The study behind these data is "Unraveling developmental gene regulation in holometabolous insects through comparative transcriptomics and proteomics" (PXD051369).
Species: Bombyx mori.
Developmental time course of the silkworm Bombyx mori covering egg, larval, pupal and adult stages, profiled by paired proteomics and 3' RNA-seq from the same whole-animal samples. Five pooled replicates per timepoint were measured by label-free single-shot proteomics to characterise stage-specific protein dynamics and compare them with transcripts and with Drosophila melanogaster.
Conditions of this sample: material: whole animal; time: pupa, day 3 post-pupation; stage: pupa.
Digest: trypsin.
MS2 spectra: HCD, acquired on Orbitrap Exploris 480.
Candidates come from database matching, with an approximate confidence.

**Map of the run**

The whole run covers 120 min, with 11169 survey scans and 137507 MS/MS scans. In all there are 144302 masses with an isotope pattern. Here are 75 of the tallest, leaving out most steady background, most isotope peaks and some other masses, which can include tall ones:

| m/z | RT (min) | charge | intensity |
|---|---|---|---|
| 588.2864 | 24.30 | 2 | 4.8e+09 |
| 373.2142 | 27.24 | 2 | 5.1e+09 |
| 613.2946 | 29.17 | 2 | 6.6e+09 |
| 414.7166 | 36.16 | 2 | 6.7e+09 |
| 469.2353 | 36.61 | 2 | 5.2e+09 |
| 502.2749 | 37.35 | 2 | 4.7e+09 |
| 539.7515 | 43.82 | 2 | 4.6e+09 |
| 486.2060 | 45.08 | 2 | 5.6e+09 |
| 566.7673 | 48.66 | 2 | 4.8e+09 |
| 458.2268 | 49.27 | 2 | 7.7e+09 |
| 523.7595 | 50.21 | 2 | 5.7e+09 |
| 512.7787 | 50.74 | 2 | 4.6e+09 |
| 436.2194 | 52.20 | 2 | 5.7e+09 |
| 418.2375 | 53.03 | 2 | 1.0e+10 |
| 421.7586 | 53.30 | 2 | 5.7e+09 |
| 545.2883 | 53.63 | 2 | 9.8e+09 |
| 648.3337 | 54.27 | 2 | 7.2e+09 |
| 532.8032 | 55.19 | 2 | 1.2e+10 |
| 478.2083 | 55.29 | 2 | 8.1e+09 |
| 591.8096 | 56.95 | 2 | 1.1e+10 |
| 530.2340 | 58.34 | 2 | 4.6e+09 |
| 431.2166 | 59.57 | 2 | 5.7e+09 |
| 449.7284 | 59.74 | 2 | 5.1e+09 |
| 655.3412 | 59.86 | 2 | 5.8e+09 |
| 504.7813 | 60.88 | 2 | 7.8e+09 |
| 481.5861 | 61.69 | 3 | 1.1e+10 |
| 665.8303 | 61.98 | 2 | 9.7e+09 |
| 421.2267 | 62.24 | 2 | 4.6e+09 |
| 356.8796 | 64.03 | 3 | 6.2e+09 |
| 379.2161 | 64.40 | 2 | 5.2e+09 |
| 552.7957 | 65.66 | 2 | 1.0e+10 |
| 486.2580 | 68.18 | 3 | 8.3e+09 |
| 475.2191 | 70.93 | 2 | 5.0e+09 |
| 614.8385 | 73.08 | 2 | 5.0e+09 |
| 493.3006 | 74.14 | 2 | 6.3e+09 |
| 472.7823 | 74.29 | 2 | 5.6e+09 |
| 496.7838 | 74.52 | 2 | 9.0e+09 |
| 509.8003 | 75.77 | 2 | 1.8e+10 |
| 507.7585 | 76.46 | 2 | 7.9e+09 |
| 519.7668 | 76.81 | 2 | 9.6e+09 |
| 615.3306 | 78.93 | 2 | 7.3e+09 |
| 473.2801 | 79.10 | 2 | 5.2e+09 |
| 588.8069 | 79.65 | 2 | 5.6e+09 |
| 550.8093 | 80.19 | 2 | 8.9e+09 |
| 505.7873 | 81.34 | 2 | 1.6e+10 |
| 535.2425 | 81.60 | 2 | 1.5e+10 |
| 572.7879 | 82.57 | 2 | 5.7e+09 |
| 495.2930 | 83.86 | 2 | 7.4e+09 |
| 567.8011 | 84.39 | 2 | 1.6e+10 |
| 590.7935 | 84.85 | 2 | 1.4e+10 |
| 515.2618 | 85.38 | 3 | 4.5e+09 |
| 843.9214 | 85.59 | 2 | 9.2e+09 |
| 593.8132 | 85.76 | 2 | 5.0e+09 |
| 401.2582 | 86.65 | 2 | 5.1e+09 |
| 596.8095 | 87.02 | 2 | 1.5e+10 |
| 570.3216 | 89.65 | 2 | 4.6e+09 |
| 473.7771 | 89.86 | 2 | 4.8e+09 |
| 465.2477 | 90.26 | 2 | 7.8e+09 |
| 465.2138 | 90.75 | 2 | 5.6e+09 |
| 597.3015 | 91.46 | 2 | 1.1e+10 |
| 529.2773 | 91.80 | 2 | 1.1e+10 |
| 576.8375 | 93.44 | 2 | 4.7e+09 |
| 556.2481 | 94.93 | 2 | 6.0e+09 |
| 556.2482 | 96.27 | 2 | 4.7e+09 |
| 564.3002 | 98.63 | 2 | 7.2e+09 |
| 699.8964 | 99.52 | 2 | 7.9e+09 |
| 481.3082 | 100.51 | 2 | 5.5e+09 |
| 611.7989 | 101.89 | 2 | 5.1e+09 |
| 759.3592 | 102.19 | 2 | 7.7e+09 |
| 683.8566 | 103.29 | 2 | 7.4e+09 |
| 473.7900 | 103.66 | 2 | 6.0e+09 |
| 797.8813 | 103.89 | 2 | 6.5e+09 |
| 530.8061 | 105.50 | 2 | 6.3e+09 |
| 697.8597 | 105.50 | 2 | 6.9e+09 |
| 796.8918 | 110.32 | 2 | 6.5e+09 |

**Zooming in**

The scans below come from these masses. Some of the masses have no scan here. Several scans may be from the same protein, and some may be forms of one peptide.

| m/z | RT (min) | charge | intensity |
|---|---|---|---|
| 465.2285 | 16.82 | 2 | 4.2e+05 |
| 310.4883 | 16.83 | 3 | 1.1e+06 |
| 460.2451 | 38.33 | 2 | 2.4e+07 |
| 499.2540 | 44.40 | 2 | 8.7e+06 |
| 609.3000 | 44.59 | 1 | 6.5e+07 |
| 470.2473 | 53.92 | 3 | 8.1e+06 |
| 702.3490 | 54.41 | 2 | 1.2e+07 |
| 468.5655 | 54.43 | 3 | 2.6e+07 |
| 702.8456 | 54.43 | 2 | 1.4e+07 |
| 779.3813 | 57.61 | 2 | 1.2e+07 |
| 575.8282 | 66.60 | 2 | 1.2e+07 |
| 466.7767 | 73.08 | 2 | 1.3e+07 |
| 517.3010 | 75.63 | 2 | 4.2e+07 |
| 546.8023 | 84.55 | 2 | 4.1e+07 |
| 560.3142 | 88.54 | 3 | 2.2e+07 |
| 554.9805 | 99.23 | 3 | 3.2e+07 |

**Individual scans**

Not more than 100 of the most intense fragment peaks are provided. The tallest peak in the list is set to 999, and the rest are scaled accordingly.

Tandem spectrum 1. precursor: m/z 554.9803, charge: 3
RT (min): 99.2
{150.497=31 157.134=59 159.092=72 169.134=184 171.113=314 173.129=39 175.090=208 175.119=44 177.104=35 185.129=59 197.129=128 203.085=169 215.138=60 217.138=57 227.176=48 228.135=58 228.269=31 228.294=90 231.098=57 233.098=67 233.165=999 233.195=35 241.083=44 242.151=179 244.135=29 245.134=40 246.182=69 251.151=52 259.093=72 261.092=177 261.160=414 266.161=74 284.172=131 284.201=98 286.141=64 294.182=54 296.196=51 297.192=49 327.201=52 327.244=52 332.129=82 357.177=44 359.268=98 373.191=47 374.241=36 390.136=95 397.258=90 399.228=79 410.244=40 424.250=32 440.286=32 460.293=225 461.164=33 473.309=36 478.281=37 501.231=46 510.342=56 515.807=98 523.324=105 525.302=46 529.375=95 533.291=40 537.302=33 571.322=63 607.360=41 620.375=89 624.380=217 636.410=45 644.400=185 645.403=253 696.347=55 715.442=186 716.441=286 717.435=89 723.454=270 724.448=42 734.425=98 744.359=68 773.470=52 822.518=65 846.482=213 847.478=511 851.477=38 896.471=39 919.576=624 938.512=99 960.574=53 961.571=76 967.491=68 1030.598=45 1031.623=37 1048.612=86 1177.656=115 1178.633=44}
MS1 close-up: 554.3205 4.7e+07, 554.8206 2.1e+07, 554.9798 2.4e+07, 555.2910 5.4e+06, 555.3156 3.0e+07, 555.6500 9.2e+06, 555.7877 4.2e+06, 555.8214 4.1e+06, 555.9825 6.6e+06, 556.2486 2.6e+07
Proposed peptide: LGLAMEEPVVNILHK [99%]
From: glycerophosphodiester phosphodiesterase (BmGlpQ, Q7YZB5)
Assigned peaks: 171.113 [b2], 242.151 [internal GLA], 266.161 [y2-H2O], 284.172 [y2], 284.201 [b3], 296.196 [internal PVV], 327.201 [internal VNI], 332.129 [internal AME], 373.191 [internal GLAM], 390.136 [internal MEE], 397.258 [y3], 410.244 [internal PVVN], 440.286 [internal VNIL], 460.293 [y8++], 478.281 [internal NILH], 510.342 [y4], 515.807 [y9-H2O++], 523.324 [internal PVVNI], 607.360 [y5-NH3], 624.380 [y5], 636.410 [internal PVVNIL], 723.454 [y6], 744.359 [b7], 822.518 [y7], 919.576 [y8], 1030.598 [y9-H2O], 1048.612 [y9], 1177.656 [y10]

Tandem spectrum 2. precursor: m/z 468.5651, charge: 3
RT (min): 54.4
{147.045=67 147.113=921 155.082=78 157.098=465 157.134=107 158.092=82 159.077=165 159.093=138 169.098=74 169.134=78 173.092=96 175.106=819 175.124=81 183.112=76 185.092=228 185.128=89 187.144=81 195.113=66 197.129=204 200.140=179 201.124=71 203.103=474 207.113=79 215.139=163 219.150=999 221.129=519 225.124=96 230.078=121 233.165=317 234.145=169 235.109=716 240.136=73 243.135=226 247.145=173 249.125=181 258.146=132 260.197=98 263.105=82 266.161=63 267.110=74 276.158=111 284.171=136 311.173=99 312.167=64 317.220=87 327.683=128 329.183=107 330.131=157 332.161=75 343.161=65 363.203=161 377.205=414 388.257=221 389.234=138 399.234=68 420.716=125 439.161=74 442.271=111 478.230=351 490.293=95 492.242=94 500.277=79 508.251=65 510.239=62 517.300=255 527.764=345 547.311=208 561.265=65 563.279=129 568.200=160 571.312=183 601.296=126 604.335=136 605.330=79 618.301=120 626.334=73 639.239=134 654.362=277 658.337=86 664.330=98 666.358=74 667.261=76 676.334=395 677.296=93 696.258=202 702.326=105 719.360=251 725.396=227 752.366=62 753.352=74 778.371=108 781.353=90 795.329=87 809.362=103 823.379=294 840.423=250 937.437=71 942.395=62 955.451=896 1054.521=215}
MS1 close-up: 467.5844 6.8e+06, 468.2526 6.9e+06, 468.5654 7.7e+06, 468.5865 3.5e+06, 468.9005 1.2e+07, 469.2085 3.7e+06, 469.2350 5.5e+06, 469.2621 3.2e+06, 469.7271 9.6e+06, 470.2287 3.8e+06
Proposed peptide: TTFVDDAHEAGLK [99%]
From: glycerophosphodiester phosphodiesterase (BmGlpQ, Q7YZB5)
Assigned peaks: 147.113 [y1], 175.106 [a2], 185.092 [b2-H2O], 203.103 [b2], 260.197 [y2], 317.220 [y3], 327.683 [y6++], 330.131 [internal VDD], 332.161 [b3-H2O], 363.203 [y7++], 388.257 [y4], 420.716 [y8++], 439.161 [internal DDAH], 478.230 [y9++], 500.277 [y5-NH3], 517.300 [y5], 527.764 [y10++], 601.296 [y11++], 654.362 [y6], 725.396 [y7], 840.423 [y8], 937.437 [y9-H2O], 955.451 [y9], 1054.521 [y10]
Looks chimeric with: AKELEIDNITEK [z=3] - 200.140 [b2], 276.158 [y2], 329.183 [b3], 377.205 [y3], 442.271 [b4], 490.293 [y4], 571.312 [b5], 604.335 [y5], 719.360 [y6]

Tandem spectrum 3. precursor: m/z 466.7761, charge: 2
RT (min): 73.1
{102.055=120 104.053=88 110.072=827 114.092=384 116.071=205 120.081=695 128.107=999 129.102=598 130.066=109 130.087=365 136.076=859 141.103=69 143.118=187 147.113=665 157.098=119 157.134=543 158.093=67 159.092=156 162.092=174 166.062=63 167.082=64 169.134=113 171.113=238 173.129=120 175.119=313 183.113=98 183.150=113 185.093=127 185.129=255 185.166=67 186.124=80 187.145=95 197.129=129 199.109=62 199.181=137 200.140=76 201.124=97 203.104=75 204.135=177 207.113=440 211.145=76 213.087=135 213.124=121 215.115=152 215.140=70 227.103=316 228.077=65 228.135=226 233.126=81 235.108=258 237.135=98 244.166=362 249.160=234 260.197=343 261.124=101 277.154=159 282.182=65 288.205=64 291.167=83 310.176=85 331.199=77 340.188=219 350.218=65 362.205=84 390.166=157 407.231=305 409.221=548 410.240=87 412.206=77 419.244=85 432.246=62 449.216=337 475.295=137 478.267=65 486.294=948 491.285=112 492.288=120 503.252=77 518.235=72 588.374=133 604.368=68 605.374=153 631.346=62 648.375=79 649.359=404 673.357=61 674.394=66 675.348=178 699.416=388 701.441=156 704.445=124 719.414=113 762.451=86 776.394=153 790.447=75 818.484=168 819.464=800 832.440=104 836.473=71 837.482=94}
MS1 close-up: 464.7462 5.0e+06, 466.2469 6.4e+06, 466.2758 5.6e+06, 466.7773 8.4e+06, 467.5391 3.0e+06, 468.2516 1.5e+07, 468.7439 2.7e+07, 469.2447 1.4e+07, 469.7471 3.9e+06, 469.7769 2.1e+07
Proposed peptide: IGIYPEIK [85%]
From: glycerophosphodiester phosphodiesterase (BmGlpQ, Q7YZB5)
Assigned peaks: 102.055 [imm E], 129.102 [y1-H2O], 130.087 [y1-NH3], 136.076 [imm Y], 143.118 [a2], 147.113 [y1], 171.113 [b2], 260.197 [y2], 340.188 [internal PEI], 390.166 [internal YPE], 410.240 [y7++], 486.294 [y4], 503.252 [internal IYPE], 631.346 [y5-H2O], 649.359 [y5], 673.357 [b6], 819.464 [y7]

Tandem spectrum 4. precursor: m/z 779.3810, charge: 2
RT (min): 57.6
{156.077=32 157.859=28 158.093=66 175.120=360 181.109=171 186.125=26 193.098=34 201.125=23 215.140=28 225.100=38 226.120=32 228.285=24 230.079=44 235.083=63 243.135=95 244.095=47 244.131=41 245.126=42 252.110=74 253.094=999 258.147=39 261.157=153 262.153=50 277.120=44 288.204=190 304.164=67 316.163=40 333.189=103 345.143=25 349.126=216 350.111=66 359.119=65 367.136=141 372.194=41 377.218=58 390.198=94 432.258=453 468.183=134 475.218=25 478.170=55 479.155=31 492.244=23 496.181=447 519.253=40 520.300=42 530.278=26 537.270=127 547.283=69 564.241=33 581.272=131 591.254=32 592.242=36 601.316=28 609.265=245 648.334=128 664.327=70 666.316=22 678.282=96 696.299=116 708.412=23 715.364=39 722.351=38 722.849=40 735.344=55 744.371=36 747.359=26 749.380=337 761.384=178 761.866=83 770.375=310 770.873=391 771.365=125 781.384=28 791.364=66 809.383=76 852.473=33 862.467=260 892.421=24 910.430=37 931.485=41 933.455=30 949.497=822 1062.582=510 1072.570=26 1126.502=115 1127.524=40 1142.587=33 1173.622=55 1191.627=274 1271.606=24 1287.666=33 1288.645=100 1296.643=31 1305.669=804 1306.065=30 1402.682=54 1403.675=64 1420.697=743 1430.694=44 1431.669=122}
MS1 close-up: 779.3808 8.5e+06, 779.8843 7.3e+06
Proposed peptide: HDNELSLTTDVASR [99%]
From: glycerophosphodiester phosphodiesterase (BmGlpQ, Q7YZB5)
Assigned peaks: 158.093 [y1-NH3], 175.120 [y1], 201.125 [internal LS], 215.140 [internal LT], 225.100 [a2], 230.079 [internal DN], 235.083 [b2-H2O], 243.135 [internal EL], 244.095 [internal NE], 245.126 [y2-NH3], 253.094 [b2], 258.147 [internal VAS], 262.153 [y2], 316.163 [y3-NH3], 333.189 [y3], 349.126 [b3-H2O], 350.111 [b3-NH3], 359.119 [internal DNE], 367.136 [b3], 432.258 [y4], 468.183 [a4], 478.170 [b4-H2O], 479.155 [b4-NH3], 496.181 [b4], 547.283 [y5], 581.272 [a5], 591.254 [b5-H2O], 592.242 [b5-NH3], 609.265 [b5], 648.334 [y6], 678.282 [b6-H2O], 696.299 [b6], 749.380 [y7], 770.375 [precursor-H2O++], 770.873 [precursor-NH3++], 781.384 [a7], 791.364 [b7-H2O], 809.383 [b7], 862.467 [y8], 892.421 [b8-H2O], 910.430 [b8], 931.485 [y9-H2O], 949.497 [y9], 1062.582 [y10], 1126.502 [b10], 1173.622 [y11-H2O], 1191.627 [y11], 1287.666 [y12-H2O], 1288.645 [y12-NH3], 1305.669 [y12], 1402.682 [y13-H2O], 1403.675 [y13-NH3], 1420.697 [y13]

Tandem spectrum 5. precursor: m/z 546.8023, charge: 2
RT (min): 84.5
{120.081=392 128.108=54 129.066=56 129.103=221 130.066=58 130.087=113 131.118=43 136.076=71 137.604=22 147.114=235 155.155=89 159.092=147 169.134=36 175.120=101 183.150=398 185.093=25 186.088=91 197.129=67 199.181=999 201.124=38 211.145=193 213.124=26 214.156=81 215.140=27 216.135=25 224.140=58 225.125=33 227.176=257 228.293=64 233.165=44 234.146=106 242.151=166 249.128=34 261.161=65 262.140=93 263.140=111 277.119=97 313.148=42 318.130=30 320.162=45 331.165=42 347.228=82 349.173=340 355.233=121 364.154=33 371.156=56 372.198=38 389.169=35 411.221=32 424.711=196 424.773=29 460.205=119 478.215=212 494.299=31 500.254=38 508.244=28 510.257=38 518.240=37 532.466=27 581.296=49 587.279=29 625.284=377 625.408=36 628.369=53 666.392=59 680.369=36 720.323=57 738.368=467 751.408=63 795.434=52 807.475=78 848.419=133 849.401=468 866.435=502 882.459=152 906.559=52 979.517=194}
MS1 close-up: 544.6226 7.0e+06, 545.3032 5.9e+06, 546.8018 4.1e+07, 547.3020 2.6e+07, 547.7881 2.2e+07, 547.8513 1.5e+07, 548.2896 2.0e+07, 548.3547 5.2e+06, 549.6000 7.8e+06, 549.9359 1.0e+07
Proposed peptide: LLQLFESDK [99%]
From: glycerophosphodiester phosphodiesterase (BmGlpQ, Q7YZB5)
Assigned peaks: 120.081 [imm F], 129.103 [y1-H2O], 130.087 [y1-NH3], 147.114 [y1], 199.181 [a2], 214.156 [internal LQ-CO], 227.176 [b2], 233.165 [internal LF-CO], 242.151 [internal LQ], 261.161 [internal LF], 262.140 [y2], 277.119 [internal FE], 313.148 [y5++], 331.165 [y3-H2O], 349.173 [y3], 355.233 [b3], 364.154 [internal FES], 424.711 [y7-H2O++], 460.205 [y4-H2O], 478.215 [y4], 625.284 [y5], 738.368 [y6], 848.419 [y7-H2O], 849.401 [y7-NH3], 866.435 [y7], 979.517 [y8]

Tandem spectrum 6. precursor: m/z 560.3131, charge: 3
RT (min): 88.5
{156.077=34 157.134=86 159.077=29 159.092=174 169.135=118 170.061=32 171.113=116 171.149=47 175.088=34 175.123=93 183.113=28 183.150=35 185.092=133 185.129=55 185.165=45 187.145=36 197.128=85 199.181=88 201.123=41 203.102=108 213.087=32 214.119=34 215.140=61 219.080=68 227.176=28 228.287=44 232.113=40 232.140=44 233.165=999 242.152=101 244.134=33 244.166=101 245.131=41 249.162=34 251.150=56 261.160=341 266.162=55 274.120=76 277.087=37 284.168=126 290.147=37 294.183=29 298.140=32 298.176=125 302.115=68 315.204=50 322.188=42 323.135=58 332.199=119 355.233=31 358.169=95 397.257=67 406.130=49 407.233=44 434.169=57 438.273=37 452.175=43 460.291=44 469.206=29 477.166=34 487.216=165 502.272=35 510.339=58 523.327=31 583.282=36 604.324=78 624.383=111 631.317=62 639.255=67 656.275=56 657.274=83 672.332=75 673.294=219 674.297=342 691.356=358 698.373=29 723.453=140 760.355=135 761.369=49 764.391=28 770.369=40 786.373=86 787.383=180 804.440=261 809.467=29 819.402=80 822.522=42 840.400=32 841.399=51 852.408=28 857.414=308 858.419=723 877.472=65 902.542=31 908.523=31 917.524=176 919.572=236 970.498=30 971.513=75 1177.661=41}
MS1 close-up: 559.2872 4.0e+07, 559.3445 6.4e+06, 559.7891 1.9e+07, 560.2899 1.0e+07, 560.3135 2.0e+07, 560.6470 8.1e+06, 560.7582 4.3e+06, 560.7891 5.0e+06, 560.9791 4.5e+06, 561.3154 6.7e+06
Compared with scan 1, the neutral mass is about 16.00 Da heavier. Shared peaks include scan 1's y3, y4, y5, y6, y7, y8, y8++ and y10. Shifted by that mass: scan 1's b7 to 760.355.
Proposed peptide: LGLAM(+15.99)EEPVVNILHK [99%]
From: glycerophosphodiester phosphodiesterase (BmGlpQ, Q7YZB5)
Assigned peaks: 171.113 [b2], 266.162 [y2-H2O], 284.168 [y2], 355.233 [b4], 397.257 [y3], 438.273 [b5-CH4SO], 460.291 [y8++], 502.272 [b5], 510.339 [y4], 624.383 [y5], 631.317 [b6], 698.373 [y12++], 723.453 [y6], 760.355 [b7], 822.522 [y7], 857.414 [b8], 902.542 [y8-NH3], 919.572 [y8], 1177.661 [y10]

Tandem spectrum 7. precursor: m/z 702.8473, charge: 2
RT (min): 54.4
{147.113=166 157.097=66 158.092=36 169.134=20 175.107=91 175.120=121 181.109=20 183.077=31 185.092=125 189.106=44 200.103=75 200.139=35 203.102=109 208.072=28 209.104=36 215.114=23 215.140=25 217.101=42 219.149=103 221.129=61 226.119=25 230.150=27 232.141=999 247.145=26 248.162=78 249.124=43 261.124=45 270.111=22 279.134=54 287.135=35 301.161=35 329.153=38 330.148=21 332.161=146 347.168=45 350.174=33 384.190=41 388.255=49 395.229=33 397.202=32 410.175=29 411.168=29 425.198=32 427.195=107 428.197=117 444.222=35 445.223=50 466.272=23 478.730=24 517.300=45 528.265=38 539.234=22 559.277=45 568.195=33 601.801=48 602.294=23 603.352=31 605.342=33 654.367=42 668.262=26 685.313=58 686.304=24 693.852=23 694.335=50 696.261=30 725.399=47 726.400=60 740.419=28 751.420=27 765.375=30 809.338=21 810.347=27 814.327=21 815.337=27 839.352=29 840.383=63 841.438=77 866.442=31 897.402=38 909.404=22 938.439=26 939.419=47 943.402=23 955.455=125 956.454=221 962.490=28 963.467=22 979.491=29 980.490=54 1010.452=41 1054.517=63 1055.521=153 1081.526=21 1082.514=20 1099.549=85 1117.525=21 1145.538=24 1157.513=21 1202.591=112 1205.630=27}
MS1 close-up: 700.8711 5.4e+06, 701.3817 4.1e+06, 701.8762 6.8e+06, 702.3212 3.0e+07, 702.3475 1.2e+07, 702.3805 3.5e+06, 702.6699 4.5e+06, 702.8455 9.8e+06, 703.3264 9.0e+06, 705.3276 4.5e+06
Proposed peptide: TTFVDDAHEAGLK as its M+1 isotope [99%]
From: glycerophosphodiester phosphodiesterase (BmGlpQ, Q7YZB5)
Assigned peaks: 147.113 [y1], 175.107 [a2], 185.092 [b2-H2O], 203.102 [b2], 332.161 [b3-H2O], 350.174 [b3], 388.255 [y4], 517.300 [y5], 654.367 [y6], 725.399 [y7], 726.400 [y7 isotope], 938.439 [y9-NH3], 955.455 [y9], 956.454 [y9 isotope], 1054.517 [y10], 1055.521 [y10 isotope]

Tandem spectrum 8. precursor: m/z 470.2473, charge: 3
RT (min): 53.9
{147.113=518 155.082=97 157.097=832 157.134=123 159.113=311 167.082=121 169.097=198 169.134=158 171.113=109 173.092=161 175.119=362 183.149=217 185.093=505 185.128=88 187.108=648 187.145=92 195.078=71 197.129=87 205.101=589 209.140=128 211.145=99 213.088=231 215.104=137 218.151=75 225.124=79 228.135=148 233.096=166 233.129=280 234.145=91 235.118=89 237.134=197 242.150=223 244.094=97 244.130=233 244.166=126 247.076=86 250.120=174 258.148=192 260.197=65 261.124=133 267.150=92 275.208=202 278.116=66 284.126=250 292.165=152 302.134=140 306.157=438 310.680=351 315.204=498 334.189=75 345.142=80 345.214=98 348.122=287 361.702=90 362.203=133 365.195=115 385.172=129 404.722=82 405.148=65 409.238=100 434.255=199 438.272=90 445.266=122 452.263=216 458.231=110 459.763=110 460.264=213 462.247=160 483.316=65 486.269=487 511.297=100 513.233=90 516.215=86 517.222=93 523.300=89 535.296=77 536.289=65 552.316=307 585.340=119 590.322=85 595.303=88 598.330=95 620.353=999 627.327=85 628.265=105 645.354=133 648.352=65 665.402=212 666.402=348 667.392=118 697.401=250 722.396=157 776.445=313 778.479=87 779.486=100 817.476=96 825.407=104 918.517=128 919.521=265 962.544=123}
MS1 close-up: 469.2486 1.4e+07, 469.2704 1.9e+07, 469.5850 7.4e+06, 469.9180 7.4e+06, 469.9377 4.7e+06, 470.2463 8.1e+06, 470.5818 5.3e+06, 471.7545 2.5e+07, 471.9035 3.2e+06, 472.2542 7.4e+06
Proposed peptide: TMDVSVGVPAHPAK [99%]
From: Ribose-phosphate pyrophosphokinase N-terminal domain-containing protein (A0A8R2R3C2)
Assigned peaks: 147.113 [y1], 205.101 [a2], 218.151 [y2], 233.096 [b2], 244.130 [internal SVG], 302.134 [internal DVS], 306.157 [internal PAH], 310.680 [y6++], 315.204 [y3], 348.122 [b3], 434.255 [y4-H2O], 452.263 [y4], 516.215 [b5-H2O], 523.300 [y5], 620.353 [y6], 776.445 [y8], 962.544 [y10]
Looks chimeric with: DPATDQLINYKK [z=3] - 213.088 [b2], 275.208 [y2], 284.126 [b3], 385.172 [b4], 438.272 [y3], 552.316 [y4], 665.402 [y5], 778.479 [y6]

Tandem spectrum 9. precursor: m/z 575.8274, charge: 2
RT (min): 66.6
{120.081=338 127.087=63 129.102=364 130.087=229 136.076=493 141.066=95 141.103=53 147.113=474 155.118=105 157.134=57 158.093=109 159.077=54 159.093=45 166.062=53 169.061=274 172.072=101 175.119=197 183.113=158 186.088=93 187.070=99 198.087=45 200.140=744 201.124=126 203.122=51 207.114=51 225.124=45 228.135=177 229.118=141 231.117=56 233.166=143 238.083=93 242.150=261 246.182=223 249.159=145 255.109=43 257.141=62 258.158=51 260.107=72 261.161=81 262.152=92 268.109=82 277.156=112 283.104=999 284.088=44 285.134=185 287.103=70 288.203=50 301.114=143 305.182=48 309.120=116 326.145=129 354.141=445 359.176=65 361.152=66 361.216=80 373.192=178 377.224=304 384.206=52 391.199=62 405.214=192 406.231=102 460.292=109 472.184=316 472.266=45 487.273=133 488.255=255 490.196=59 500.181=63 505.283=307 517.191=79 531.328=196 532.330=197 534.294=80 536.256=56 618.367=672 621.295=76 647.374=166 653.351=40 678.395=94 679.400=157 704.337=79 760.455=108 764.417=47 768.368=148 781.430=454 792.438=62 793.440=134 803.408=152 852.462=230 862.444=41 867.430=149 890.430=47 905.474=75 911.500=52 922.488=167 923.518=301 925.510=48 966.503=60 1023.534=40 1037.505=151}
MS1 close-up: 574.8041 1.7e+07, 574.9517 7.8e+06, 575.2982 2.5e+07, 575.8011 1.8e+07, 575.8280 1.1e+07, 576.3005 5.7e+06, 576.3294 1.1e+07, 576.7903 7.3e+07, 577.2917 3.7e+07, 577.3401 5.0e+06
Proposed peptide: NIYIIQTGTK [99%]
From: Ribose-phosphate pyrophosphokinase N-terminal domain-containing protein (A0A8R2R3C2)
Assigned peaks: 129.102 [y1-H2O], 130.087 [y1-NH3], 136.076 [imm Y], 147.113 [y1], 200.140 [a2], 228.135 [b2], 305.182 [y3], 373.192 [b3-H2O], 391.199 [b3], 406.231 [y4], 534.294 [y5], 647.374 [y6], 760.455 [y7], 923.518 [y8]
Looks chimeric with: EGNAYLQMVK [z=2] - 187.070 [b2], 246.182 [y2], 301.114 [b3], 377.224 [y3], 505.283 [y4], 618.367 [y5], 781.430 [y6], 852.462 [y7], 1023.534 [y9]

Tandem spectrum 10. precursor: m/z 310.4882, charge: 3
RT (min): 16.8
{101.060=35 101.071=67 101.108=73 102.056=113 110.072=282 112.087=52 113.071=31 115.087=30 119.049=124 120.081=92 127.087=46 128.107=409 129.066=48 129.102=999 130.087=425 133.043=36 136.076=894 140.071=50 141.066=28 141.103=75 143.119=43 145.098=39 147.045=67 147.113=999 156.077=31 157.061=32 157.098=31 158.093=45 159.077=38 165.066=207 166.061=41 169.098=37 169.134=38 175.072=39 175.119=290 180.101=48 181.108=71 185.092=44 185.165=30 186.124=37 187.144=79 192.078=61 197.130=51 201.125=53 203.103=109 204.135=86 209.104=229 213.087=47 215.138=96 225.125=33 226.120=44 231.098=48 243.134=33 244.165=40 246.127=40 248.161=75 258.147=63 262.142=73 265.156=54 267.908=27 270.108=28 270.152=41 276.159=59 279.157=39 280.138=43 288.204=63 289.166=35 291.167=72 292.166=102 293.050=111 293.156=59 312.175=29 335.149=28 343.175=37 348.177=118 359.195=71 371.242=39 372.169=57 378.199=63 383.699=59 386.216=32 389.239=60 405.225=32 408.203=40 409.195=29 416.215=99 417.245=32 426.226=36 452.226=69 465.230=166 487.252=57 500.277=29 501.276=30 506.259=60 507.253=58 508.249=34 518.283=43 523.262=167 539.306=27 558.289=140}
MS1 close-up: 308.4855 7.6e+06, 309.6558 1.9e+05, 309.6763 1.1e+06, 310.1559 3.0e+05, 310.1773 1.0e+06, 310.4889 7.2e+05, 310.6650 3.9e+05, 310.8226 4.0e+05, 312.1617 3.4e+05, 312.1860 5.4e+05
Proposed peptide: YAHAAGPDK [99%]
From: glycerophosphodiester phosphodiesterase (BmGlpQ, Q7YZB5)
Assigned peaks: 101.108 [imm K], 110.072 [imm H], 129.102 [y1-H2O], 130.087 [y1-NH3], 136.076 [imm Y], 147.113 [y1], 180.101 [y3++], 226.120 [internal AGP], 262.142 [y2], 270.108 [internal GPD], 348.177 [y7++], 359.195 [y3], 372.169 [b3], 383.699 [y8++], 416.215 [y4], 465.230 [precursor++], 487.252 [y5], 558.289 [y6]

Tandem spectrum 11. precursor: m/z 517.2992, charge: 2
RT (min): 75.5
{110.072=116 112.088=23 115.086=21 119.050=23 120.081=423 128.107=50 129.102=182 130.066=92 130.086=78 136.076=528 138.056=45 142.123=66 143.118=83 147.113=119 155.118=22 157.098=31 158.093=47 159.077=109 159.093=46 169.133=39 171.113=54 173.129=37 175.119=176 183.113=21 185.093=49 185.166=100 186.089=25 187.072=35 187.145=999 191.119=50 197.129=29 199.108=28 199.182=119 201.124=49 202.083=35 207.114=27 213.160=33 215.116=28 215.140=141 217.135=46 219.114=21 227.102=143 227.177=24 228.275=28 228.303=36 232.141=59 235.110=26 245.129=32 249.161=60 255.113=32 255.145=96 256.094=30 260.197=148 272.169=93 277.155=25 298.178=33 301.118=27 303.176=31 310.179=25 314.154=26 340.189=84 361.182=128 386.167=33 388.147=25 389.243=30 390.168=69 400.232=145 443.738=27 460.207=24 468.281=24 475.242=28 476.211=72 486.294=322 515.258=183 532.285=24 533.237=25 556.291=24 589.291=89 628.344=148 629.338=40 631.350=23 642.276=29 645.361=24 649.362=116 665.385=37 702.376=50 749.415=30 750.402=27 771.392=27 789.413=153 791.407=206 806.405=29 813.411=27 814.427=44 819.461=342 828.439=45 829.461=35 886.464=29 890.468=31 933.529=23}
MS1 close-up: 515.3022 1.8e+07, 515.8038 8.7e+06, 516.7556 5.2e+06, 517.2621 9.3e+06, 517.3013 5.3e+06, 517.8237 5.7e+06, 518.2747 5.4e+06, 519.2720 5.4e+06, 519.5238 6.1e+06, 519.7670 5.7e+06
Against scan 3, this peptide measures about 101.05 Da heavier. Shared peaks include scan 3's y1, y2, y4, y5 and y7.
Proposed peptide: TIGIYPEIK [99%]
From: glycerophosphodiester phosphodiesterase (BmGlpQ, Q7YZB5)
Assigned peaks: 129.102 [y1-H2O], 130.086 [y1-NH3], 136.076 [imm Y], 147.113 [y1], 187.145 [a2], 197.129 [b2-H2O], 215.140 [b2], 260.197 [y2], 340.189 [internal PEI], 389.243 [y3], 390.168 [internal YPE], 468.281 [y4-H2O], 486.294 [y4], 631.350 [y5-H2O], 645.361 [b6], 649.362 [y5], 819.461 [y7]

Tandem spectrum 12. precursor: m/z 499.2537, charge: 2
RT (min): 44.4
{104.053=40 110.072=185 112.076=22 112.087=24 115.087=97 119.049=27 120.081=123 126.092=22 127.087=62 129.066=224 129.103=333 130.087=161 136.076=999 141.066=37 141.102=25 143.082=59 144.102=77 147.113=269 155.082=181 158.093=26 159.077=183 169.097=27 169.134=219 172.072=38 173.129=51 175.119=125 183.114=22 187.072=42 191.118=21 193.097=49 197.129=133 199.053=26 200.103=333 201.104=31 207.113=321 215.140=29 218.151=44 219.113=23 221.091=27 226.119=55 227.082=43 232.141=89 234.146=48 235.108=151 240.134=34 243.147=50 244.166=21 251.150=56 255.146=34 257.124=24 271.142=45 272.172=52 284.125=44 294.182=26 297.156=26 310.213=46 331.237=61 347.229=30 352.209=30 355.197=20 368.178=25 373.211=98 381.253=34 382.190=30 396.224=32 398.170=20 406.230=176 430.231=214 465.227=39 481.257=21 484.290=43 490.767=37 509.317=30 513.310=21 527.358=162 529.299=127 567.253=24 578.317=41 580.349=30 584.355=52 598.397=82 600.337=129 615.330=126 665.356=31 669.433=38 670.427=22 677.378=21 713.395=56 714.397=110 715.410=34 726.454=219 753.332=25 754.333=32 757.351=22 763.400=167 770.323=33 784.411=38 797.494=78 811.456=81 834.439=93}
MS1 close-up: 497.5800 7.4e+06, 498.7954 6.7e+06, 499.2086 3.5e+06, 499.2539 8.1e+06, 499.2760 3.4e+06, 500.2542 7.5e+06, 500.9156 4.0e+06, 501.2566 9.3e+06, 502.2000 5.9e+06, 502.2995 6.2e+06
Proposed peptide: YAYAVGPEK [99%]
From: a variant or close relative of glycerophosphodiester phosphodiesterase (BmGlpQ, Q7YZB5)
Assigned peaks: 129.103 [y1-H2O], 130.087 [y1-NH3], 136.076 [imm Y], 147.113 [y1], 207.113 [a2], 235.108 [b2], 284.125 [internal GPE], 355.197 [y3-H2O], 373.211 [y3], 398.170 [b3], 430.231 [y4], 529.299 [y5], 600.337 [y6], 763.400 [y7], 834.439 [y8]

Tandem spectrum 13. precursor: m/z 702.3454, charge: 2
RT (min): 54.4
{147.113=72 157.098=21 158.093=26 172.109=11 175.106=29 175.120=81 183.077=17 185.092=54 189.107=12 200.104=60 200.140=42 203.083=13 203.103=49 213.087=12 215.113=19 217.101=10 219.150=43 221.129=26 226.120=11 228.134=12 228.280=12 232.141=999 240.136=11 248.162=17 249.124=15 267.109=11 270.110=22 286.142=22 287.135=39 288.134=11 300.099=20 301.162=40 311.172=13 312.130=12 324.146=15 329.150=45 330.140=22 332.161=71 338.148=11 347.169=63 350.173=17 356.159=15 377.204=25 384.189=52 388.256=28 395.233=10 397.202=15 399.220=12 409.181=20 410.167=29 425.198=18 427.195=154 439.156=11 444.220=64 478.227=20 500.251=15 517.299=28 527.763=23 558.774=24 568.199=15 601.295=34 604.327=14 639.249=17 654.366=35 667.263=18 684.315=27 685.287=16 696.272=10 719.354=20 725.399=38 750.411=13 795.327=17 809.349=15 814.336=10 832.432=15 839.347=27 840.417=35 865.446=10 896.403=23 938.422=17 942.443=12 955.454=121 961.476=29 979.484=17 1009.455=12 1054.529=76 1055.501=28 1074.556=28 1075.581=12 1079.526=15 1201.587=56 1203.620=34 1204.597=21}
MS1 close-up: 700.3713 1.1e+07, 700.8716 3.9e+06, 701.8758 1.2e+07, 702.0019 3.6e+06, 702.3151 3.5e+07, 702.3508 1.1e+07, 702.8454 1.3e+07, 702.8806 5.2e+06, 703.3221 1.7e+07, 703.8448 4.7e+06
The same neutral mass as scan 2, in a different charge state and at about the same time. The peaks in common include that scan's y6, y7, y8, y9, y9++, y10, y10++ and y11++.
Proposed peptide: TTFVDDAHEAGLK [99%]
From: glycerophosphodiester phosphodiesterase (BmGlpQ, Q7YZB5)
Assigned peaks: 147.113 [y1], 175.106 [a2], 185.092 [b2-H2O], 203.103 [b2], 332.161 [b3-H2O], 338.148 [internal AHE], 350.173 [b3], 388.256 [y4], 409.181 [internal AHEA], 439.156 [internal DDAH], 478.227 [y9++], 517.299 [y5], 527.763 [y10++], 601.295 [y11++], 654.366 [y6], 725.399 [y7], 840.417 [y8], 938.422 [y9-NH3], 955.454 [y9], 1054.529 [y10], 1201.587 [y11]

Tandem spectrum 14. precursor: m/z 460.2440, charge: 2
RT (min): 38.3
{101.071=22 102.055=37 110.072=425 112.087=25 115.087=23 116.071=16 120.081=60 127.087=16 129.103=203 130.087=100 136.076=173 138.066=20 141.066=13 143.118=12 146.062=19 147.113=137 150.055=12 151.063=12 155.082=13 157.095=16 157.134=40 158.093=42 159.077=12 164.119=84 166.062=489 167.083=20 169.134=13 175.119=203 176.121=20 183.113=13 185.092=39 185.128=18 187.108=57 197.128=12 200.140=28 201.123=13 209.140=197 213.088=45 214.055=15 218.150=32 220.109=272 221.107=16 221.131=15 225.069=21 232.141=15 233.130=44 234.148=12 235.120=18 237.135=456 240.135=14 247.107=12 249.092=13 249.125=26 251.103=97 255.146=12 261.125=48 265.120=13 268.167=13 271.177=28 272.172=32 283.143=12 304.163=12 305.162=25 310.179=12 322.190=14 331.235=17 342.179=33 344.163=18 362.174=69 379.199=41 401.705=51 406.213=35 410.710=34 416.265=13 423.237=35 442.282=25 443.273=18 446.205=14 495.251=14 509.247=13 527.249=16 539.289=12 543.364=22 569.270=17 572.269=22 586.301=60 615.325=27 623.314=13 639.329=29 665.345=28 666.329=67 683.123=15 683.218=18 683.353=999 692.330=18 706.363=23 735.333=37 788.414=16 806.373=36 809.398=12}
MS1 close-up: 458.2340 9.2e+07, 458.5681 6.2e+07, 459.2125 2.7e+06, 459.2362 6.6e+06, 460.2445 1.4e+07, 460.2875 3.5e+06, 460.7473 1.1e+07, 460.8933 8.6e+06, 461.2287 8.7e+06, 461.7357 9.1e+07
Proposed peptide: VHPYTFR [99%]
From: glycerophosphodiester phosphodiesterase (BmGlpQ, Q7YZB5)
Assigned peaks: 110.072 [imm H], 112.087 [imm R-NH3], 120.081 [imm F], 136.076 [imm Y], 158.093 [y1-NH3], 175.119 [y1], 176.121 [y1 isotope], 209.140 [a2], 221.131 [internal TF-CO], 233.130 [internal PY-CO], 235.120 [internal HP], 237.135 [b2], 247.107 [internal YT-H2O], 249.125 [internal TF], 261.125 [internal PY], 265.120 [internal YT], 305.162 [y2-NH3], 322.190 [y2], 342.179 [y5++], 344.163 [internal PYT-H2O], 362.174 [internal PYT], 401.705 [y6-H2O++], 406.213 [y3-NH3], 410.710 [y6++], 423.237 [y3], 569.270 [y4-NH3], 586.301 [y4], 665.345 [y5-H2O], 666.329 [y5-NH3], 683.353 [y5]

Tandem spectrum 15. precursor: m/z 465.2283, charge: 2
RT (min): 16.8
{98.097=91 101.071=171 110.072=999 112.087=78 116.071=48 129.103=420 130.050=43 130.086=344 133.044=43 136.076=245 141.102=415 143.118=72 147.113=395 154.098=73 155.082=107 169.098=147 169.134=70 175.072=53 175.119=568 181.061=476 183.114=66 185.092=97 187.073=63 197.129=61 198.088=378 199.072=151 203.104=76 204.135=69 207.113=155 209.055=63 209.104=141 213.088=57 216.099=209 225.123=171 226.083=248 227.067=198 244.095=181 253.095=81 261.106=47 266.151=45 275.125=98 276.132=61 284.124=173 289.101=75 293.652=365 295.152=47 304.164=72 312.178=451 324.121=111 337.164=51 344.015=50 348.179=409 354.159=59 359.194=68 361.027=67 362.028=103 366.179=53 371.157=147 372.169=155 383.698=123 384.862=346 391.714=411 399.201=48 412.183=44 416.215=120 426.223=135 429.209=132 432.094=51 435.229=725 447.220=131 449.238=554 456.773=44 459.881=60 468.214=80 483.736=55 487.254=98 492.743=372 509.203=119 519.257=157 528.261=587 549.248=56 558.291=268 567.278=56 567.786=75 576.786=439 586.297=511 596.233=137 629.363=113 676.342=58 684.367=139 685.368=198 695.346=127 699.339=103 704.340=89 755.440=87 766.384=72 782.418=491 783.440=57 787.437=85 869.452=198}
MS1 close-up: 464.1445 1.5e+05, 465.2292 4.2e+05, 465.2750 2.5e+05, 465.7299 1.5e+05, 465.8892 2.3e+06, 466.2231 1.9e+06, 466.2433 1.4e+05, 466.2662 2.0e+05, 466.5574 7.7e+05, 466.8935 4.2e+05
Same neutral mass as scan 10, at another charge and at about the same time. Shared peaks include scan 10's b3, y1, y3, y4, y5, y6, y7++ and y8++.
Proposed peptide: YAHAAGPDK [99%]
From: glycerophosphodiester phosphodiesterase (BmGlpQ, Q7YZB5)
Assigned peaks: 110.072 [imm H], 129.103 [y1-H2O], 130.086 [y1-NH3], 136.076 [imm Y], 147.113 [y1], 207.113 [a2], 337.164 [internal HAAG], 348.179 [y7++], 354.159 [b3-H2O], 359.194 [y3], 372.169 [b3], 383.698 [y8++], 416.215 [y4], 487.254 [y5], 558.291 [y6], 695.346 [y7], 766.384 [y8]
Looks chimeric with: QDPADSPVHHHR [z=3] - 175.119 [y1], 244.095 [b2], 312.178 [y2], 412.183 [b4], 449.238 [y3], 586.297 [y4], 685.368 [y5], 782.418 [y6], 869.452 [y7]

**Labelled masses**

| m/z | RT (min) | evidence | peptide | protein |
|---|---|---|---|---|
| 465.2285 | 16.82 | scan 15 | YAHAAGPDK | BmGlpQ |
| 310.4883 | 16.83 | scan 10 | YAHAAGPDK | BmGlpQ |
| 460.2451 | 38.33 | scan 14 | VHPYTFR | BmGlpQ |
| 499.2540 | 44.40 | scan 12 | YAYAVGPEK | a variant or close relative of BmGlpQ |
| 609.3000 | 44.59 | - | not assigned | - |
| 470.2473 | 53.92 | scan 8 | TMDVSVGVPAHPAK | Ribose-phosphate pyrophosphokinase N-terminal domain-containing protein (A0A8R2R3C2) |
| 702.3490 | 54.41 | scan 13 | TTFVDDAHEAGLK | BmGlpQ |
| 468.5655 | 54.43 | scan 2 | TTFVDDAHEAGLK | BmGlpQ |
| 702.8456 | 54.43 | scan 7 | TTFVDDAHEAGLK as its M+1 isotope | BmGlpQ |
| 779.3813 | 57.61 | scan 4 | HDNELSLTTDVASR | BmGlpQ |
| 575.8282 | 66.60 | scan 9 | NIYIIQTGTK | Ribose-phosphate pyrophosphokinase N-terminal domain-containing protein (A0A8R2R3C2) |
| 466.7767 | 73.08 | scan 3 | IGIYPEIK | BmGlpQ |
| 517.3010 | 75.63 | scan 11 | TIGIYPEIK | BmGlpQ |
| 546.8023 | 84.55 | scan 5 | LLQLFESDK | BmGlpQ |
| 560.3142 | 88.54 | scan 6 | LGLAM(+15.99)EEPVVNILHK | BmGlpQ |
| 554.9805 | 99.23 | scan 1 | LGLAMEEPVVNILHK | BmGlpQ |

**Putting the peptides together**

- Scans 1, 2, 3, 4, 5, 6, 7, 10, 11, 12, 13, 14 and 15: 9 peptides of glycerophosphodiester phosphodiesterase (BmGlpQ, Q7YZB5) or of its close relatives.
- Scans 8 and 9: 2 peptides of Ribose-phosphate pyrophosphokinase N-terminal domain-containing protein (A0A8R2R3C2). These scans cover residues 76-85 and 241-254 of its 374 residues.